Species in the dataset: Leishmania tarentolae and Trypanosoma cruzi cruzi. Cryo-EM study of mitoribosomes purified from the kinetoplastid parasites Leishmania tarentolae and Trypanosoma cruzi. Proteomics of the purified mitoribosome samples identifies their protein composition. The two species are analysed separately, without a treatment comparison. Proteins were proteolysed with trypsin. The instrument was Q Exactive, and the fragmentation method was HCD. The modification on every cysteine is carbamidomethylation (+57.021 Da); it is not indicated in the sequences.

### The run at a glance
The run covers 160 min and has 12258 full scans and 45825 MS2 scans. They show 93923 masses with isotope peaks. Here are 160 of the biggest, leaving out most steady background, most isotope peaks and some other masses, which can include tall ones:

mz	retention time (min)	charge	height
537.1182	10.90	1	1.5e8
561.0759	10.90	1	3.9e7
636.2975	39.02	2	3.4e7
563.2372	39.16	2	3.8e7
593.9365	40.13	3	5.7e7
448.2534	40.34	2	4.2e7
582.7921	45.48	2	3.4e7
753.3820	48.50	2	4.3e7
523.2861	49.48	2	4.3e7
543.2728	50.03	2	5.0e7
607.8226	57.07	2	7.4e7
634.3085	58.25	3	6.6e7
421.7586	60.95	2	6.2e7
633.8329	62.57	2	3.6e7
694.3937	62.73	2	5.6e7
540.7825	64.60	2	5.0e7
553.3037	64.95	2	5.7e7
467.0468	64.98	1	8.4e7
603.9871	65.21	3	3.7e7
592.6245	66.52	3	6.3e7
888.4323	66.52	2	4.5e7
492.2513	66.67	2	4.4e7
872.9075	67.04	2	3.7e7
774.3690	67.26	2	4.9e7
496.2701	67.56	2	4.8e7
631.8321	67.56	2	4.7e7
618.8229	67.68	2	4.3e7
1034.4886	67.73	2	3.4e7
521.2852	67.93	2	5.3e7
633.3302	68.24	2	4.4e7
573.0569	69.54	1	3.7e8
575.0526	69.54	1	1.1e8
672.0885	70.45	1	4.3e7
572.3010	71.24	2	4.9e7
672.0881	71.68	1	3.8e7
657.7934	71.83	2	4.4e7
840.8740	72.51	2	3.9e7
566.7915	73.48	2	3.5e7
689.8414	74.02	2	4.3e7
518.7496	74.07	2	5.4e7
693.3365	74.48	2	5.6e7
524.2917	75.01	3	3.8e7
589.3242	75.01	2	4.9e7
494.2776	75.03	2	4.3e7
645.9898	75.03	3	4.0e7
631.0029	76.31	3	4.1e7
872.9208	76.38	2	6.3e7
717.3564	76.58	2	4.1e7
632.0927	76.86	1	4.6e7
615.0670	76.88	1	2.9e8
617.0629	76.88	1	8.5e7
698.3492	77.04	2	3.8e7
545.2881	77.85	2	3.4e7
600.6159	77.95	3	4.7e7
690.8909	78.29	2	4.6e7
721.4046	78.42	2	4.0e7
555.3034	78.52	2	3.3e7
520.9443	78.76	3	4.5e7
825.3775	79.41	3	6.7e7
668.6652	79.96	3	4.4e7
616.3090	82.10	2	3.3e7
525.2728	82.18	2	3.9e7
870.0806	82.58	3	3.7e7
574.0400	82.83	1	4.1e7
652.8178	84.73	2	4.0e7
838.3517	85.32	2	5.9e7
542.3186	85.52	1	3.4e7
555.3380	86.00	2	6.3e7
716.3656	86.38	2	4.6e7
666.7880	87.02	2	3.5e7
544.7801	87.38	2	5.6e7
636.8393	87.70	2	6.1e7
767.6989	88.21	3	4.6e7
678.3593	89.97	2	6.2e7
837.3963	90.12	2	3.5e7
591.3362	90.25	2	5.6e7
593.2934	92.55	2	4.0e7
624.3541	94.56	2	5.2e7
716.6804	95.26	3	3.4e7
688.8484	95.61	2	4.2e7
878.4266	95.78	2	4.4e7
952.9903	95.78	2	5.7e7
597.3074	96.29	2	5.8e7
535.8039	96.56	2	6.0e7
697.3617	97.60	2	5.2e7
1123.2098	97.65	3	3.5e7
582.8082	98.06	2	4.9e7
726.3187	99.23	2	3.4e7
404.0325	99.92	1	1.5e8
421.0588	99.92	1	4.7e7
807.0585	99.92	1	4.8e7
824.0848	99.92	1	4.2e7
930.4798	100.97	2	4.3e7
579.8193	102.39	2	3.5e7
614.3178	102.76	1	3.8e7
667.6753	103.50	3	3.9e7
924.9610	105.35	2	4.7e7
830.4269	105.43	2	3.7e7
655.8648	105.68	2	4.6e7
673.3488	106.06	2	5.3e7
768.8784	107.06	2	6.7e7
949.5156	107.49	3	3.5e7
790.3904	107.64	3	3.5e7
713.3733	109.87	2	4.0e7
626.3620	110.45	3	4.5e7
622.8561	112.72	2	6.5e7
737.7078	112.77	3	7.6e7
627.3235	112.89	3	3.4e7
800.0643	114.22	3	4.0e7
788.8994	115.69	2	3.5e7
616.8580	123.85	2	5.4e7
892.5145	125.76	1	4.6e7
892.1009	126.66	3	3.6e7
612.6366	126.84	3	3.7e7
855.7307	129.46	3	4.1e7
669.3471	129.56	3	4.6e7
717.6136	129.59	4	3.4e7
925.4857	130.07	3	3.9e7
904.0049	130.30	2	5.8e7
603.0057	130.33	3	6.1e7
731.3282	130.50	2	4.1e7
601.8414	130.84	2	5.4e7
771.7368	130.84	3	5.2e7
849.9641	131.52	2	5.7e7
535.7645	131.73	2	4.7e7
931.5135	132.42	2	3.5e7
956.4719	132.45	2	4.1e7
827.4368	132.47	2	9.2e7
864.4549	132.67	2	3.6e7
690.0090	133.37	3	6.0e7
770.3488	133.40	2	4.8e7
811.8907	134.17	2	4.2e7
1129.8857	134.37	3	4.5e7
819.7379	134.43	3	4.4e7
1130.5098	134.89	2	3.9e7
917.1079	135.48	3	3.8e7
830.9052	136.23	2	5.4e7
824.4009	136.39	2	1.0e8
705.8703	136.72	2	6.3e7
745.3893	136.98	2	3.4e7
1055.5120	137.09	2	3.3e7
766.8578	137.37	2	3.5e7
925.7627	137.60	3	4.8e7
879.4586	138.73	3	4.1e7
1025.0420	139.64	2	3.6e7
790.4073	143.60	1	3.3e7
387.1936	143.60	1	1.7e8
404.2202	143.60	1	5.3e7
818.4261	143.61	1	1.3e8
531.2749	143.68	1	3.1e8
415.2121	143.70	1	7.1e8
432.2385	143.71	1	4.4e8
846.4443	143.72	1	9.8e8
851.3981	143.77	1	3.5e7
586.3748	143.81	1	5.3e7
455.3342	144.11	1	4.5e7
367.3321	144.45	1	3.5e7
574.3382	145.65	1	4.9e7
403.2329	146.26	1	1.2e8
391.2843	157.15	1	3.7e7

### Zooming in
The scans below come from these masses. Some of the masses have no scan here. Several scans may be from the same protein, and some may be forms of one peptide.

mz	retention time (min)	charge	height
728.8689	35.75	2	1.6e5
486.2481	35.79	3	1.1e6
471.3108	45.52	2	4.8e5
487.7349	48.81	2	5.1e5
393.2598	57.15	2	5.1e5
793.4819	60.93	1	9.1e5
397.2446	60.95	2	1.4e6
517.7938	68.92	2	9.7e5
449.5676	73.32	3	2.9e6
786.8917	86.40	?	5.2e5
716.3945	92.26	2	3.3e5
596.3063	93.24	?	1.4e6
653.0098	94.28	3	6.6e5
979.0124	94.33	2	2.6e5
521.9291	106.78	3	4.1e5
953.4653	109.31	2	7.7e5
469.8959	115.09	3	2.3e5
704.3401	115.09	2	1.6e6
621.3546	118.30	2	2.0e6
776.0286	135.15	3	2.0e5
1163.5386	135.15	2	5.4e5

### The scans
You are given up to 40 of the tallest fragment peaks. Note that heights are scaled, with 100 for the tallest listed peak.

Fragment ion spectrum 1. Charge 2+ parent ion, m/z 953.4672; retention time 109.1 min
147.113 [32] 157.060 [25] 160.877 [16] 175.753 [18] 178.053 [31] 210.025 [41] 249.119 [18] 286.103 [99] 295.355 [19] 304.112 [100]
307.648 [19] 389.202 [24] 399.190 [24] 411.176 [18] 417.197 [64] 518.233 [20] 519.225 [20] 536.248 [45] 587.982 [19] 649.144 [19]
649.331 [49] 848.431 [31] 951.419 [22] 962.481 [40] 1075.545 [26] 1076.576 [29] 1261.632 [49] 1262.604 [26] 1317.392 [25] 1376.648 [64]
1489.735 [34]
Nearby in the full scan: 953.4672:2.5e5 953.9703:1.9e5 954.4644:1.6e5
Peaks accounted for: 304.11 is b3, 286.10 is b3-H2O, 417.20 is b4, 1376.65 is y12, 649.33 is y5, 1261.63 is y11, 536.25 is y4, 962.48 is y8, 1489.74 is y13, 147.11 is y1, 848.43 is y7, 1075.55 is y9, 157.06 is b2-H2O, 389.20 is a4, 399.19 is b4-H2O, 519.23 is y4-NH3, 518.23 is y4-H2O
Best hit: SSELLDGELNAQLQCTK
Certainty: very strong

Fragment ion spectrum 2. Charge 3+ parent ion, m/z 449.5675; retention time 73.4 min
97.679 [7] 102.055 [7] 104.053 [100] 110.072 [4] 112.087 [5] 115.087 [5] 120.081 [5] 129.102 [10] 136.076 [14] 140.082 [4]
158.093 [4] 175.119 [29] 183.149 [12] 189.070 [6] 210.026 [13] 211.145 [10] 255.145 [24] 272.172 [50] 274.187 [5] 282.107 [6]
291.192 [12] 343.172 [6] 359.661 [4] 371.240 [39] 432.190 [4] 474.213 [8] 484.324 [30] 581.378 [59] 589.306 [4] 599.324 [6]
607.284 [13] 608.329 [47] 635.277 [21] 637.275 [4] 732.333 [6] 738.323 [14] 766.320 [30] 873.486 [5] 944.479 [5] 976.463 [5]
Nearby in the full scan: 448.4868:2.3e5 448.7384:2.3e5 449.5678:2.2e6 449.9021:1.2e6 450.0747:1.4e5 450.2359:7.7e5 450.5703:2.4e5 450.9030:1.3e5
Peaks accounted for: 104.05 is imm. M, 581.38 is y5, 272.17 is y2, 608.33 is y10^2, 371.24 is y3, 484.32 is y4, 766.32 is b6, 175.12 is y1, 255.15 is y2-NH3, 738.32 is a6, 136.08 is imm. Y, 291.19 is y5^2, 183.15 is int(PL-CO), 211.15 is int(PL), 474.21 is b4, 102.06 is imm. E, 599.32 is y10-H2O^2, 343.17 is int(GER), 189.07 is b2, 976.46 is b8, 873.49 is y7, 112.09 is imm. R-NH3, 158.09 is y1-NH3, 432.19 is b7^2, 637.28 is b5
Best hit: MGERYEPLVPR
Certainty: very strong

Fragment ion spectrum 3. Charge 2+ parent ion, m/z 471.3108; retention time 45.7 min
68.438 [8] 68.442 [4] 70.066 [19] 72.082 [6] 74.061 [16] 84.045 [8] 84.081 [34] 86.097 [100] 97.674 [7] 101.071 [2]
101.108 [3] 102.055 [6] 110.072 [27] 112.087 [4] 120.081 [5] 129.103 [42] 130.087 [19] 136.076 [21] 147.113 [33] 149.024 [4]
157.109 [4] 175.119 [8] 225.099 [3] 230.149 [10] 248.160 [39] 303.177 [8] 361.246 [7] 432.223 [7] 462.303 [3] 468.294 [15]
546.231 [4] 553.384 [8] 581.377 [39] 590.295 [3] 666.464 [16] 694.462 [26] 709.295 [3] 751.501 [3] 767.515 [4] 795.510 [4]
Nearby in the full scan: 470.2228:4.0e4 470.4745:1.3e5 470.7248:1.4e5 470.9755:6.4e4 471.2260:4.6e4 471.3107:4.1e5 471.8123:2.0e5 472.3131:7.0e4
Peaks accounted for: 86.10 is imm. L/I, 129.10 is y1-H2O, 581.38 is b5, 248.16 is y2, 84.08 is imm. K-NH3, 147.11 is y1, 694.46 is b6, 70.07 is imm. P, 130.09 is y1-NH3, 74.06 is imm. T, 666.46 is a6, 468.29 is b4, 230.15 is y2-H2O, 553.38 is a5, 361.25 is y3, 767.52 is a7, 795.51 is b7, 112.09 is imm. R-NH3, 462.30 is precursor-H2O^2, 101.11 is imm. K
Best hit: RTPLIITK
Certainty: very strong

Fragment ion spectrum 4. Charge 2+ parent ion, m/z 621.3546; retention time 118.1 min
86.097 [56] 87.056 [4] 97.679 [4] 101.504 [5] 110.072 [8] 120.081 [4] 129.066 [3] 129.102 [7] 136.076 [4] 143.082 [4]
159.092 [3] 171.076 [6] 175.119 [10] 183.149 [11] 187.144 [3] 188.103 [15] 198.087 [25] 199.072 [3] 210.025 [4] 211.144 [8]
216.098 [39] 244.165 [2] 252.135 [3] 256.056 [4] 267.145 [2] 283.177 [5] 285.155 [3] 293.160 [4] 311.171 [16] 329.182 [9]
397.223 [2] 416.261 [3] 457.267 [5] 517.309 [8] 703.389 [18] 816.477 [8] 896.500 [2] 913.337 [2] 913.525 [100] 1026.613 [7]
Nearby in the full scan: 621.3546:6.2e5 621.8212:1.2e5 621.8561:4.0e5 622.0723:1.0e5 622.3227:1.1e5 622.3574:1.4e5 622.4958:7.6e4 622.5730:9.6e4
Peaks accounted for: 913.53 is y7, 86.10 is imm. L/I, 216.10 is b2, 198.09 is b2-H2O, 703.39 is y5, 311.17 is b3-H2O, 188.10 is a2, 183.15 is int(LP-CO), 175.12 is y1, 329.18 is b3, 517.31 is y4, 211.14 is int(LP), 816.48 is y6, 1026.61 is y8, 457.27 is y7^2, 87.06 is a1, 416.26 is y3, 159.09 is imm. W, 199.07 is b2-NH3, 896.50 is y7-NH3, 397.22 is int(PLW)
Best hit: NTLPLWTLQR
Certainty: very strong

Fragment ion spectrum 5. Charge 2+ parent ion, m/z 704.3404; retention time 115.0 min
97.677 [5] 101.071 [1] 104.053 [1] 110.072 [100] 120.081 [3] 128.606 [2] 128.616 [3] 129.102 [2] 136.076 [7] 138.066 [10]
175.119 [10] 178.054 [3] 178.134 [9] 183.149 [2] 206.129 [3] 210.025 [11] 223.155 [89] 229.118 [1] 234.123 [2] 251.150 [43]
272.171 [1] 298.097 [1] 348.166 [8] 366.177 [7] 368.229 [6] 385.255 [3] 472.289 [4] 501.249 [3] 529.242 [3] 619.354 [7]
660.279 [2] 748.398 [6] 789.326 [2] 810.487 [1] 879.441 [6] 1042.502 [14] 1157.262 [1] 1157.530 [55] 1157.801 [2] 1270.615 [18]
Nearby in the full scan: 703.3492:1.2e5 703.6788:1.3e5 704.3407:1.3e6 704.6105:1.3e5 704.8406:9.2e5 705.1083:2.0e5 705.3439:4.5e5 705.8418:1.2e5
Peaks accounted for: 110.07 is imm. H, 223.16 is a2, 1157.53 is y9, 251.15 is b2, 1270.62 is y10, 1042.50 is y8, 175.12 is y1, 348.17 is b3-H2O, 366.18 is b3, 136.08 is imm. Y, 619.35 is y5, 748.40 is y6, 368.23 is y3-NH3, 879.44 is y7, 472.29 is y4, 529.24 is b4, 385.26 is y3, 501.25 is a4, 120.08 is imm. F, 789.33 is b6, 660.28 is b5, 229.12 is int(ID), 104.05 is imm. M
Best hit: HIDYMEFSPLR
Certainty: very strong

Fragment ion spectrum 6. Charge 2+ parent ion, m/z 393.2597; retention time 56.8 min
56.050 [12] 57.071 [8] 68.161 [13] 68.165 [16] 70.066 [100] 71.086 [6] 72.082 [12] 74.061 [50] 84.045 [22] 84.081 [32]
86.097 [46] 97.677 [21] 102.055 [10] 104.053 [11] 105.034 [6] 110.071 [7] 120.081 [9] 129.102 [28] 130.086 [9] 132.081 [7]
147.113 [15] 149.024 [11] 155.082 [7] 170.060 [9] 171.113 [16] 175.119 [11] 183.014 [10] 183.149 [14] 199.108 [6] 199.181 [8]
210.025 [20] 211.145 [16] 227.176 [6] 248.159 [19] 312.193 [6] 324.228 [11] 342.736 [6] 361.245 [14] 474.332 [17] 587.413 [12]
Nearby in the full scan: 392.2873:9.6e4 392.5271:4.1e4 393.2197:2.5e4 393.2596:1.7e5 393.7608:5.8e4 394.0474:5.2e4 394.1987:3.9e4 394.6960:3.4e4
Against scan 3, this peptide measures about 156.10 Da lighter. Shared peaks include scan 3's y1, y2 and y3. Shifted by that mass: scan 3's b4 to 312.19 (b3 here).
Peaks accounted for: 70.07 is imm. P, 74.06 is a1, 86.10 is imm. L/I, 84.08 is imm. K-NH3, 129.10 is y1-H2O, 248.16 is y2, 474.33 is y4, 171.11 is a2, 211.15 is int(PL), 147.11 is y1, 183.15 is int(PL-CO), 361.25 is y3, 587.41 is y5, 324.23 is int(PLI), 130.09 is y1-NH3, 199.18 is int(LI-CO), 342.74 is y6^2, 199.11 is b2, 312.19 is b3, 227.18 is int(LI)
Best hit: TPLIITK
Certainty: very strong

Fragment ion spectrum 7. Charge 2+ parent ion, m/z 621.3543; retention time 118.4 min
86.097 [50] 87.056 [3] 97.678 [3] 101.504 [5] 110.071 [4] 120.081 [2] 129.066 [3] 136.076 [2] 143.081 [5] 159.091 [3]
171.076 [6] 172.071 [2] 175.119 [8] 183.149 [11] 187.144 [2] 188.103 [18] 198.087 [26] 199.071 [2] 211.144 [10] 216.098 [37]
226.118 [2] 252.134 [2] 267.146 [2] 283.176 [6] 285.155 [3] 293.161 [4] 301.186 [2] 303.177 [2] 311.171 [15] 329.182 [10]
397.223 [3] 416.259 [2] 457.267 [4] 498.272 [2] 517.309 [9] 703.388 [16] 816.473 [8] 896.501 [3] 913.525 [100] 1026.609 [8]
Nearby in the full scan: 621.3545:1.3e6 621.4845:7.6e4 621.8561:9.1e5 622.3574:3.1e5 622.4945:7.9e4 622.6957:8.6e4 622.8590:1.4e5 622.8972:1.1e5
Same precursor as scan 4 and at about the same time. Shared peaks include that scan's y1, y3, y4, y5, y6, y7, y7^2 and y8.
Peaks accounted for: 913.53 is y7, 86.10 is imm. L/I, 216.10 is b2, 198.09 is b2-H2O, 188.10 is a2, 703.39 is y5, 311.17 is b3-H2O, 183.15 is int(LP-CO), 329.18 is b3, 211.14 is int(LP), 517.31 is y4, 175.12 is y1, 816.47 is y6, 1026.61 is y8, 457.27 is y7^2, 896.50 is y7-NH3, 159.09 is imm. W, 87.06 is a1, 397.22 is int(PLW), 416.26 is y3, 301.19 is a3, 303.18 is y2, 498.27 is int(PLWT), 199.07 is b2-NH3
Best hit: NTLPLWTLQR
Certainty: very strong

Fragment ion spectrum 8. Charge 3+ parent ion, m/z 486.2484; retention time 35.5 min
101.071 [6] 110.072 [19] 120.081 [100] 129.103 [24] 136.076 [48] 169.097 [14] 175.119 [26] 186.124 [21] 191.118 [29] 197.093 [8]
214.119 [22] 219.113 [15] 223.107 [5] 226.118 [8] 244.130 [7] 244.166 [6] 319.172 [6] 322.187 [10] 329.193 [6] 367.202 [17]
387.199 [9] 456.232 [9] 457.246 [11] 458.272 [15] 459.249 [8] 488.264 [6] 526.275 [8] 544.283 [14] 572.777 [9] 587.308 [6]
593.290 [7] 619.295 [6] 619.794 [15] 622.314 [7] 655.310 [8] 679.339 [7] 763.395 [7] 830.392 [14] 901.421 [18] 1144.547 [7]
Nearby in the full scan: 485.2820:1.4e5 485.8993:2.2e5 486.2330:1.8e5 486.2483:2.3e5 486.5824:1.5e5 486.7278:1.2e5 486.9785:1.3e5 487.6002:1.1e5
Peaks accounted for: 120.08 is imm. F, 175.12 is y1, 214.12 is b2, 186.12 is a2, 110.07 is imm. H, 901.42 is y7, 830.39 is y6, 322.19 is y2, 572.78 is y9^2, 459.25 is y3, 197.09 is b2-NH3, 679.34 is y11^2, 1144.55 is y9, 622.31 is y10^2, 244.13 is int(DK), 587.31 is y4, 101.07 is imm. Q
Best hit: VNVDKANEQHFR
Certainty: very strong

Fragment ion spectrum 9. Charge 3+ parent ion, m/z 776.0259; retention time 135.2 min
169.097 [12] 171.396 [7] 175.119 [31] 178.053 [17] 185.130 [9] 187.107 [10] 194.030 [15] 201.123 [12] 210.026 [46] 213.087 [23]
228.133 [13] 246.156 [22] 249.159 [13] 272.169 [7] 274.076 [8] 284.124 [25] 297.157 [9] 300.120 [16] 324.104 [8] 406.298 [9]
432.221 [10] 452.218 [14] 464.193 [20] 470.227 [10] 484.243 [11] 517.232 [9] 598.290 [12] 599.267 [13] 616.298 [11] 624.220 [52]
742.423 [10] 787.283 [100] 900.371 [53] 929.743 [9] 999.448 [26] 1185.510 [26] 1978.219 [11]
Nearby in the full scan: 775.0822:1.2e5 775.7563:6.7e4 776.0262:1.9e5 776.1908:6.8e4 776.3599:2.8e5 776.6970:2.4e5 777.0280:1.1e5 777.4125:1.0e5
Peaks accounted for: 787.28 is y5, 900.37 is y6, 624.22 is y4, 175.12 is y1, 999.45 is y7, 1185.51 is y9, 284.12 is b3-H2O, 213.09 is int(PD), 464.19 is y3, 300.12 is int(SPD), 228.13 is int(VQ), 599.27 is b6-NH3, 201.12 is int(LS), 169.10 is int(SV-H2O), 598.29 is b6-H2O, 616.30 is b6, 187.11 is int(SV), 517.23 is b5, 324.10 is int(YC)
Best hit: DSVQSVLSPDLGEVLYCCER
Certainty: strong

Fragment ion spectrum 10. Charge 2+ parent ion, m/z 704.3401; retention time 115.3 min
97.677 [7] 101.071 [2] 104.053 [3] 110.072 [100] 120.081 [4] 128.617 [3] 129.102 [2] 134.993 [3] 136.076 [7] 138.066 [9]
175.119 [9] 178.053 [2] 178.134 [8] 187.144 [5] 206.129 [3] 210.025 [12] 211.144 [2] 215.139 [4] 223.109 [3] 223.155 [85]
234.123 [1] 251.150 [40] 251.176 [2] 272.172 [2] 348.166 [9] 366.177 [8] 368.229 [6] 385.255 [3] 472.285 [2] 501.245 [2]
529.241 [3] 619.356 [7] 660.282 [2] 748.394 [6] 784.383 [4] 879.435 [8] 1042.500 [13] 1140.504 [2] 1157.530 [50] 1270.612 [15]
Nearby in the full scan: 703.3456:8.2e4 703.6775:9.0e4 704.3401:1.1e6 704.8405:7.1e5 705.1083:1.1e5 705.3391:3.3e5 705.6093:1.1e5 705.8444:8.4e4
The same precursor as scan 5 and at about the same time. Shared peaks include that scan's y3, y4, y5, y6, y7, y8, y9 and y10.
Peaks accounted for: 110.07 is imm. H, 223.16 is a2, 1157.53 is y9, 251.15 is b2, 1270.61 is y10, 1042.50 is y8, 348.17 is b3-H2O, 175.12 is y1, 879.44 is y7, 366.18 is b3, 619.36 is y5, 136.08 is imm. Y, 368.23 is y3-NH3, 748.39 is y6, 120.08 is imm. F, 529.24 is b4, 385.26 is y3, 104.05 is imm. M, 472.29 is y4, 1140.50 is y9-NH3, 501.25 is a4, 660.28 is b5, 211.14 is int(PL)
Best hit: HIDYMEFSPLR
Certainty: very strong

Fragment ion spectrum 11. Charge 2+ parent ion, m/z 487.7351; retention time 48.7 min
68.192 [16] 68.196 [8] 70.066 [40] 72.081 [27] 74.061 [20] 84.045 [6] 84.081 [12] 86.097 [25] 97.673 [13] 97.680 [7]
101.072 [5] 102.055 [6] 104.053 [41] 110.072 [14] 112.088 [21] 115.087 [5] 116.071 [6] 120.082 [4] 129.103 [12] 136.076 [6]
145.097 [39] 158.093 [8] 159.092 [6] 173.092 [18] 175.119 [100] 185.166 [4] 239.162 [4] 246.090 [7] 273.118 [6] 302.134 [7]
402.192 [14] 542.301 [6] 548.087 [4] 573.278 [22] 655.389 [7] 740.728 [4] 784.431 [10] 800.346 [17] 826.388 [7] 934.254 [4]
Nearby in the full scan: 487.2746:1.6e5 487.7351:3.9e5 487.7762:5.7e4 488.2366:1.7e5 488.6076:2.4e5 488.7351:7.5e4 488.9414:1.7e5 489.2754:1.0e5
Peaks accounted for: no ion series assigned
Best hit: unknown

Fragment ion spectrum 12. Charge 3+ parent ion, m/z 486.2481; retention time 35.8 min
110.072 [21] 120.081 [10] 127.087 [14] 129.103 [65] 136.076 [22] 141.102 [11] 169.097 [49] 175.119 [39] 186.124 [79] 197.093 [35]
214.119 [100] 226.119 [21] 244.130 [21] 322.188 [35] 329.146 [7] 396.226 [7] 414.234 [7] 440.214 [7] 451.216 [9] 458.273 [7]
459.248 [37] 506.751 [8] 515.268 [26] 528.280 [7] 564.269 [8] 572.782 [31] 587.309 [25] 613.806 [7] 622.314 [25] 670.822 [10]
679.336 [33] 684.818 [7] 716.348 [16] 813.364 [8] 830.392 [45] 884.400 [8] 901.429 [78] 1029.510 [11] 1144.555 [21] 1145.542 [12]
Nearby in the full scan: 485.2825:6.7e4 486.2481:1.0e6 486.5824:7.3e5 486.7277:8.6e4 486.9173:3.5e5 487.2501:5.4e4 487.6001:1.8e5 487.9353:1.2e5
The same precursor as scan 8 and at about the same time. Recurring here: that scan's y3, y4, y6, y7, y9, y9^2, y10^2 and y11^2.
Peaks accounted for: 214.12 is b2, 186.12 is a2, 901.43 is y7, 830.39 is y6, 175.12 is y1, 459.25 is y3, 322.19 is y2, 197.09 is b2-NH3, 679.34 is y11^2, 572.78 is y9^2, 515.27 is y8^2, 587.31 is y4, 622.31 is y10^2, 244.13 is int(DK), 1144.56 is y9, 110.07 is imm. H, 716.35 is y5, 670.82 is y11-NH3^2, 120.08 is imm. F, 451.22 is y7^2, 884.40 is y7-NH3, 813.36 is y6-NH3, 564.27 is y9-NH3^2, 506.75 is y8-NH3^2, 613.81 is y10-NH3^2, 414.23 is int(VDKA), 329.15 is int(NVD)
Best hit: VNVDKANEQHFR
Certainty: very strong

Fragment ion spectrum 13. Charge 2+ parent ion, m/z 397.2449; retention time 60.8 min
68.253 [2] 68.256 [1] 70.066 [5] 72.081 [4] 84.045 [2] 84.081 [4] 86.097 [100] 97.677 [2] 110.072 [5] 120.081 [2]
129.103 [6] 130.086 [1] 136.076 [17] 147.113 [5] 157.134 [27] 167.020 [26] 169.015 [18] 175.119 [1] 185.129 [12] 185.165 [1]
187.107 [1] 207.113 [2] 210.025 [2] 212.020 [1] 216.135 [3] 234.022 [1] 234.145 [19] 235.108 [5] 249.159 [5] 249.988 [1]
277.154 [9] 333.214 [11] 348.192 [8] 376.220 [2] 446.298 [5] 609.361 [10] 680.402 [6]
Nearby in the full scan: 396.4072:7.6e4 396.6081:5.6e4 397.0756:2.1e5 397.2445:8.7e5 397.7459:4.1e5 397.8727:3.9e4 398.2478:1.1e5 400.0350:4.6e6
Peaks accounted for: 86.10 is imm. L/I, 157.13 is a2, 234.15 is y2, 136.08 is imm. Y, 185.13 is b2, 333.21 is y3, 609.36 is y5, 277.15 is int(YL), 348.19 is b3, 129.10 is y1-H2O, 680.40 is y6, 446.30 is y4, 147.11 is y1, 249.16 is int(YL-CO), 235.11 is int(AY), 84.08 is imm. K-NH3, 72.08 is imm. V, 216.14 is y2-H2O, 207.11 is int(AY-CO), 376.22 is int(YLV), 130.09 is y1-NH3, 187.11 is int(VS)
Best hit: LAYLVSK
Certainty: very strong

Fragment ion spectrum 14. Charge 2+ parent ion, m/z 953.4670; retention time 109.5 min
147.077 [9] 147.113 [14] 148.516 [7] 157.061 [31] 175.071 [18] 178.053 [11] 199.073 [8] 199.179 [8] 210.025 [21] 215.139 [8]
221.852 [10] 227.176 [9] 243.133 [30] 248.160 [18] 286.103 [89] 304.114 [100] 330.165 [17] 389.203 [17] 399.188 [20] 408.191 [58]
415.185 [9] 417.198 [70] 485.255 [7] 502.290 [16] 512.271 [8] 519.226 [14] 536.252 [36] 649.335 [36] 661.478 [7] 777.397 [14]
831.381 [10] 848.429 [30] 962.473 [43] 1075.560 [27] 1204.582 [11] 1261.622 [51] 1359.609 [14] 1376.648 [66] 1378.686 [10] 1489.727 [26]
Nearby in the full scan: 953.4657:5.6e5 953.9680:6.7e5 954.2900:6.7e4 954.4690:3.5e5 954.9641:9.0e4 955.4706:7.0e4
The same precursor as scan 1 and at about the same time. The peaks in common include scan 1's y4, y5, y7, y8, y9, y11, y12 and y13.
Peaks accounted for: 304.11 is b3, 286.10 is b3-H2O, 417.20 is b4, 1376.65 is y12, 408.19 is y3, 1261.62 is y11, 962.47 is y8, 649.34 is y5, 536.25 is y4, 157.06 is b2-H2O, 243.13 is int(EL), 848.43 is y7, 1075.56 is y9, 1489.73 is y13, 399.19 is b4-H2O, 175.07 is b2, 248.16 is y2, 330.17 is int(SEL), 389.20 is a4, 147.11 is y1, 519.23 is y4-NH3, 1359.61 is y12-NH3, 777.40 is y6, 831.38 is b8, 415.19 is int(LDGE), 147.08 is a2, 227.18 is int(LL), 199.18 is int(LL-CO), 512.27 is b5-H2O, 215.14 is int(EL-CO)
Best hit: SSELLDGELNAQLQCTK
Certainty: very strong

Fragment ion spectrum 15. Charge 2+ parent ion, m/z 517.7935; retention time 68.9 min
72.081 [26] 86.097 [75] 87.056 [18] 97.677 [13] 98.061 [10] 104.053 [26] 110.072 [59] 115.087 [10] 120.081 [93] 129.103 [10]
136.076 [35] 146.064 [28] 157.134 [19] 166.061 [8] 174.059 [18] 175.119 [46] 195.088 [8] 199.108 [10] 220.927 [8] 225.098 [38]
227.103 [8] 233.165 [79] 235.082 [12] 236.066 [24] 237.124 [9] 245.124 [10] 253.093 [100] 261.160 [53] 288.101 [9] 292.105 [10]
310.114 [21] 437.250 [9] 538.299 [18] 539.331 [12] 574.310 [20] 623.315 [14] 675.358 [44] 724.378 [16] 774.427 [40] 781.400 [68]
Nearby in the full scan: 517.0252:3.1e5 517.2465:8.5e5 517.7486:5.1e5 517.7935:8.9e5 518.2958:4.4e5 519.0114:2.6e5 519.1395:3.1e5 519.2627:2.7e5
Peaks accounted for: 120.08 is imm. F, 233.17 is a2, 86.10 is imm. L/I, 110.07 is imm. H, 261.16 is b2, 175.12 is y1, 675.36 is y5, 774.43 is y6, 136.08 is imm. Y, 72.08 is imm. V, 574.31 is y4, 437.25 is y3
Best hit: FLVTHYVR
Certainty: very strong
Likely interfering peptide: DHGWYISR [z=2] - 253.09 is b2, 310.11 is b3, 538.30 is y4, 724.38 is y5, 781.40 is y6

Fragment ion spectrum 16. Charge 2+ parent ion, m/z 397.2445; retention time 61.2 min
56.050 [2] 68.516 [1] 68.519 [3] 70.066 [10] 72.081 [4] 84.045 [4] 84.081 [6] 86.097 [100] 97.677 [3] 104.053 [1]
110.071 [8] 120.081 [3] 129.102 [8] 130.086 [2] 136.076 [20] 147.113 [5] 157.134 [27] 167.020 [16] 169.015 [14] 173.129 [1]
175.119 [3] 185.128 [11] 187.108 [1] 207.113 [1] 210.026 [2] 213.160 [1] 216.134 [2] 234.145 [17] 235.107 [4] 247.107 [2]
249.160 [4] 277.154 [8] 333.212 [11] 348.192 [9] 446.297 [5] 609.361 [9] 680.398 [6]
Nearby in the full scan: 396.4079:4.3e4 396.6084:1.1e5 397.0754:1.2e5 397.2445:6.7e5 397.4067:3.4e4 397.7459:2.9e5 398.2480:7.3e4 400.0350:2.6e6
Same precursor as scan 13 and at about the same time. Shared peaks include scan 13's b2, b3, y1, y2, y3, y4, y5 and y6.
Peaks accounted for: 86.10 is imm. L/I, 157.13 is a2, 136.08 is imm. Y, 234.15 is y2, 185.13 is b2, 333.21 is y3, 609.36 is y5, 348.19 is b3, 129.10 is y1-H2O, 277.15 is int(YL), 680.40 is y6, 84.08 is imm. K-NH3, 446.30 is y4, 147.11 is y1, 249.16 is int(YL-CO), 72.08 is imm. V, 235.11 is int(AY), 130.09 is y1-NH3, 216.13 is y2-H2O, 207.11 is int(AY-CO), 213.16 is int(LV), 187.11 is int(VS)
Best hit: LAYLVSK
Certainty: very strong

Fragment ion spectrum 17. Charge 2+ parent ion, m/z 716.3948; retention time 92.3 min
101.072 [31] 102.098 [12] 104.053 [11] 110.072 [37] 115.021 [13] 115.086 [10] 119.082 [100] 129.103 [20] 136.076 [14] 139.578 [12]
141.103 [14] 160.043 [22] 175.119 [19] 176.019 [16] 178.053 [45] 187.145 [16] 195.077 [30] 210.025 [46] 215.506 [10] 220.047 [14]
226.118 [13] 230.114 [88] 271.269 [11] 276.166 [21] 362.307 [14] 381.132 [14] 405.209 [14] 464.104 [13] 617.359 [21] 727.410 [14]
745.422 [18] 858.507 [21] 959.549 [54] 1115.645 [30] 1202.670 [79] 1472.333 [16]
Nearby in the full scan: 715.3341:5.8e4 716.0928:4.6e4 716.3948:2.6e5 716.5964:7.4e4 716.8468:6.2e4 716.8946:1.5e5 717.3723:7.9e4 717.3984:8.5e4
Peaks accounted for: 230.11 is b2, 1202.67 is y11, 959.55 is y8, 101.07 is imm. Q, 1115.65 is y10, 617.36 is y5, 858.51 is y7, 276.17 is y2, 175.12 is y1, 745.42 is y6, 727.41 is y6-H2O, 405.21 is y3
Best hit: TQSGVTLQLVETR
Certainty: very strong

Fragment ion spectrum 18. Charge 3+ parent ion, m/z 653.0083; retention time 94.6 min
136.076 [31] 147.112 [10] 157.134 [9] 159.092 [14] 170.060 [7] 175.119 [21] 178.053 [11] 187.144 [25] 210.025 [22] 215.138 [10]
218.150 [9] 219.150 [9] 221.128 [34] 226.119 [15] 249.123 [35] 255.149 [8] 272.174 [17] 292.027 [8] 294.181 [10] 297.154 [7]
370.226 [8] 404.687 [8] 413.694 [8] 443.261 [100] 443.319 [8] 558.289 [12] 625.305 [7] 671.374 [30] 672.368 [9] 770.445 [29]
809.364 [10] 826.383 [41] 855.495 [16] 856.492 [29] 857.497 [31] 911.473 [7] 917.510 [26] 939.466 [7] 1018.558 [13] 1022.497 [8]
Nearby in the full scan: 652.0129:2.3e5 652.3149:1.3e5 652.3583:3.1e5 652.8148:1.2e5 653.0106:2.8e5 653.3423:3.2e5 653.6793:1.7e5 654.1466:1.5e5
Peaks accounted for: 443.26 is y4, 826.38 is b7, 249.12 is int(TF), 221.13 is int(TF-CO), 671.37 is y6, 770.45 is y7, 917.51 is y8, 187.14 is int(IT-CO), 226.12 is int(PQ), 1018.56 is y9, 558.29 is y5, 215.14 is int(IT), 147.11 is y1, 218.15 is y2, 404.69 is b7-H2O^2, 1022.50 is b9-H2O, 413.69 is b7^2, 911.47 is a8, 297.15 is int(PQA), 625.31 is b5, 939.47 is b8
Best hit: QQRPDSNITFVIDPQAK
Certainty: very strong

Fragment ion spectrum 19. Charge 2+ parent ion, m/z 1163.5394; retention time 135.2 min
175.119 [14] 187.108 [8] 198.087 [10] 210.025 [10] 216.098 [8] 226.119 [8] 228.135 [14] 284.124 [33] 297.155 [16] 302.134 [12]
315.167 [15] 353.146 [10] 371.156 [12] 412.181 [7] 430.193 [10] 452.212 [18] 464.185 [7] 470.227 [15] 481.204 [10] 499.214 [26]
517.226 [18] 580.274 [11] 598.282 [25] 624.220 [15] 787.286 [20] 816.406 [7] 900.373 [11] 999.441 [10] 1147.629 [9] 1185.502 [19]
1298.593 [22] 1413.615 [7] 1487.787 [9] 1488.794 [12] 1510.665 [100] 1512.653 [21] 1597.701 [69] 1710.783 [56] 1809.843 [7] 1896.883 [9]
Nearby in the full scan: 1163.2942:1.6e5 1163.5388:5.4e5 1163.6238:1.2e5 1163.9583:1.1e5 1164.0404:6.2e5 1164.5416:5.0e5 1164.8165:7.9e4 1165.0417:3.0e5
The same neutral mass as scan 9, in a different charge state and at about the same time. Shared peaks include scan 9's b5, y1, y4, y5, y6, y7 and y9.
Peaks accounted for: 1510.67 is y12, 1597.70 is y13, 1710.78 is y14, 284.12 is b3-H2O, 499.21 is b5-H2O, 598.28 is b6-H2O, 1298.59 is y10, 787.29 is y5, 1185.50 is y9, 517.23 is b5, 297.16 is int(SVQ-H2O), 315.17 is int(SVQ), 624.22 is y4, 228.14 is int(VQ), 175.12 is y1, 302.13 is b3, 900.37 is y6, 198.09 is int(QS-H2O), 430.19 is b4, 999.44 is y7, 1896.88 is y16, 216.10 is int(QS), 187.11 is int(SV), 412.18 is b4-H2O, 816.41 is b8, 1809.84 is y15, 1413.62 is y11
Best hit: DSVQSVLSPDLGEVLYCCER
Certainty: very strong

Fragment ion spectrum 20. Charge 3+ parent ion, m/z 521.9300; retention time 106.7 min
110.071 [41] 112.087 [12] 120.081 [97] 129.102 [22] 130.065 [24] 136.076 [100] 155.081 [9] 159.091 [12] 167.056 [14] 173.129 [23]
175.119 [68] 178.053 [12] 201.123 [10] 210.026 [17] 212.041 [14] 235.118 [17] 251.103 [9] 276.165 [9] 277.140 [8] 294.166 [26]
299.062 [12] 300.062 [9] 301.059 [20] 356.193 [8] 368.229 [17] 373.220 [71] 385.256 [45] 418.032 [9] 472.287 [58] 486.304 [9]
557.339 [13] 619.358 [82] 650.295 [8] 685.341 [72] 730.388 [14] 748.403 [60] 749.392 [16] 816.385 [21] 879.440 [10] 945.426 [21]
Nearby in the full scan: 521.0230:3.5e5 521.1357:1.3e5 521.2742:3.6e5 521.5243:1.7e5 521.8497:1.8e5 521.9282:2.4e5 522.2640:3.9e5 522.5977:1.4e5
Against scan 5, this peptide measures about 156.10 Da heavier. The peaks in common include that scan's y1, y3, y4, y5, y6 and y7. Shifted by that mass: that scan's b4 to 685.34 (b5 here), b5 to 816.39 (b6 here), b6 to 945.43 (b7 here).
Peaks accounted for: 136.08 is imm. Y, 120.08 is imm. F, 619.36 is y5, 685.34 is b5, 175.12 is y1, 748.40 is y6, 472.29 is y4, 385.26 is y3, 110.07 is imm. H, 294.17 is b2, 816.39 is b6, 945.43 is b7, 368.23 is y3-NH3, 730.39 is y6-H2O, 112.09 is imm. R-NH3, 879.44 is y7, 277.14 is b2-NH3
Best hit: RHIDYMEFSPLR
Certainty: very strong

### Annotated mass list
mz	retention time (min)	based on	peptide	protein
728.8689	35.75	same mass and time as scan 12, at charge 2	VNVDKANEQHFR	RESC1/2 CYTH-like domain-containing protein (A0A640KR83)
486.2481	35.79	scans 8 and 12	VNVDKANEQHFR	RESC1/2 CYTH-like domain-containing protein (A0A640KR83)
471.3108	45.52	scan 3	RTPLIITK	RESC1/2 CYTH-like domain-containing protein (A0A640KR83)
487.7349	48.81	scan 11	unknown	-
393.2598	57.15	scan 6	TPLIITK	RESC1/2 CYTH-like domain-containing protein (A0A640KR83)
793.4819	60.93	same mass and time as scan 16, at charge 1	LAYLVSK	RESC1/2 CYTH-like domain-containing protein (A0A640KR83)
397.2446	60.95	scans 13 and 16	LAYLVSK	RESC1/2 CYTH-like domain-containing protein (A0A640KR83)
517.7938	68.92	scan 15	FLVTHYVR	RESC1/2 CYTH-like domain-containing protein (A0A640KR83)
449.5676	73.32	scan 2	MGERYEPLVPR	RESC1/2 CYTH-like domain-containing protein (A0A640KR83)
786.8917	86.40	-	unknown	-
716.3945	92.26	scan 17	TQSGVTLQLVETR	RESC1/2 CYTH-like domain-containing protein (A0A640KR83)
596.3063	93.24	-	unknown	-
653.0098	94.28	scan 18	QQRPDSNITFVIDPQAK	RESC1/2 CYTH-like domain-containing protein (A0A640KR83)
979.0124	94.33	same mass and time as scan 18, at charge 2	QQRPDSNITFVIDPQAK	RESC1/2 CYTH-like domain-containing protein (A0A640KR83)
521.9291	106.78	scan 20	RHIDYMEFSPLR	RESC1/2 CYTH-like domain-containing protein (A0A640KR83)
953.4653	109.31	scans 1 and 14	SSELLDGELNAQLQCTK	RESC1/2 CYTH-like domain-containing protein (A0A640KR83)
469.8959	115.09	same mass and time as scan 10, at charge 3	HIDYMEFSPLR	RESC1/2 CYTH-like domain-containing protein (A0A640KR83)
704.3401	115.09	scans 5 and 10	HIDYMEFSPLR	RESC1/2 CYTH-like domain-containing protein (A0A640KR83)
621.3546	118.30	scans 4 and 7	NTLPLWTLQR	RESC1/2 CYTH-like domain-containing protein (A0A640KR83)
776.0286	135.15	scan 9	DSVQSVLSPDLGEVLYCCER	RESC1/2 CYTH-like domain-containing protein (A0A640KR83)
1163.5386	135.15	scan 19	DSVQSVLSPDLGEVLYCCER	RESC1/2 CYTH-like domain-containing protein (A0A640KR83)

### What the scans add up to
- Scans 1, 2, 3, 4, 5, 6, 7, 8, 9, 10, 12, 13, 14, 15, 16, 17, 18, 19 and 20: 13 peptides of RESC1/2 CYTH-like domain-containing protein (LtaPh_3329700, A0A640KR83). These scans cover residues 118-134, 194-216, 247-265, 303-312, 360-376, 384-391, 426-445 and 454-474 of its 535 residues.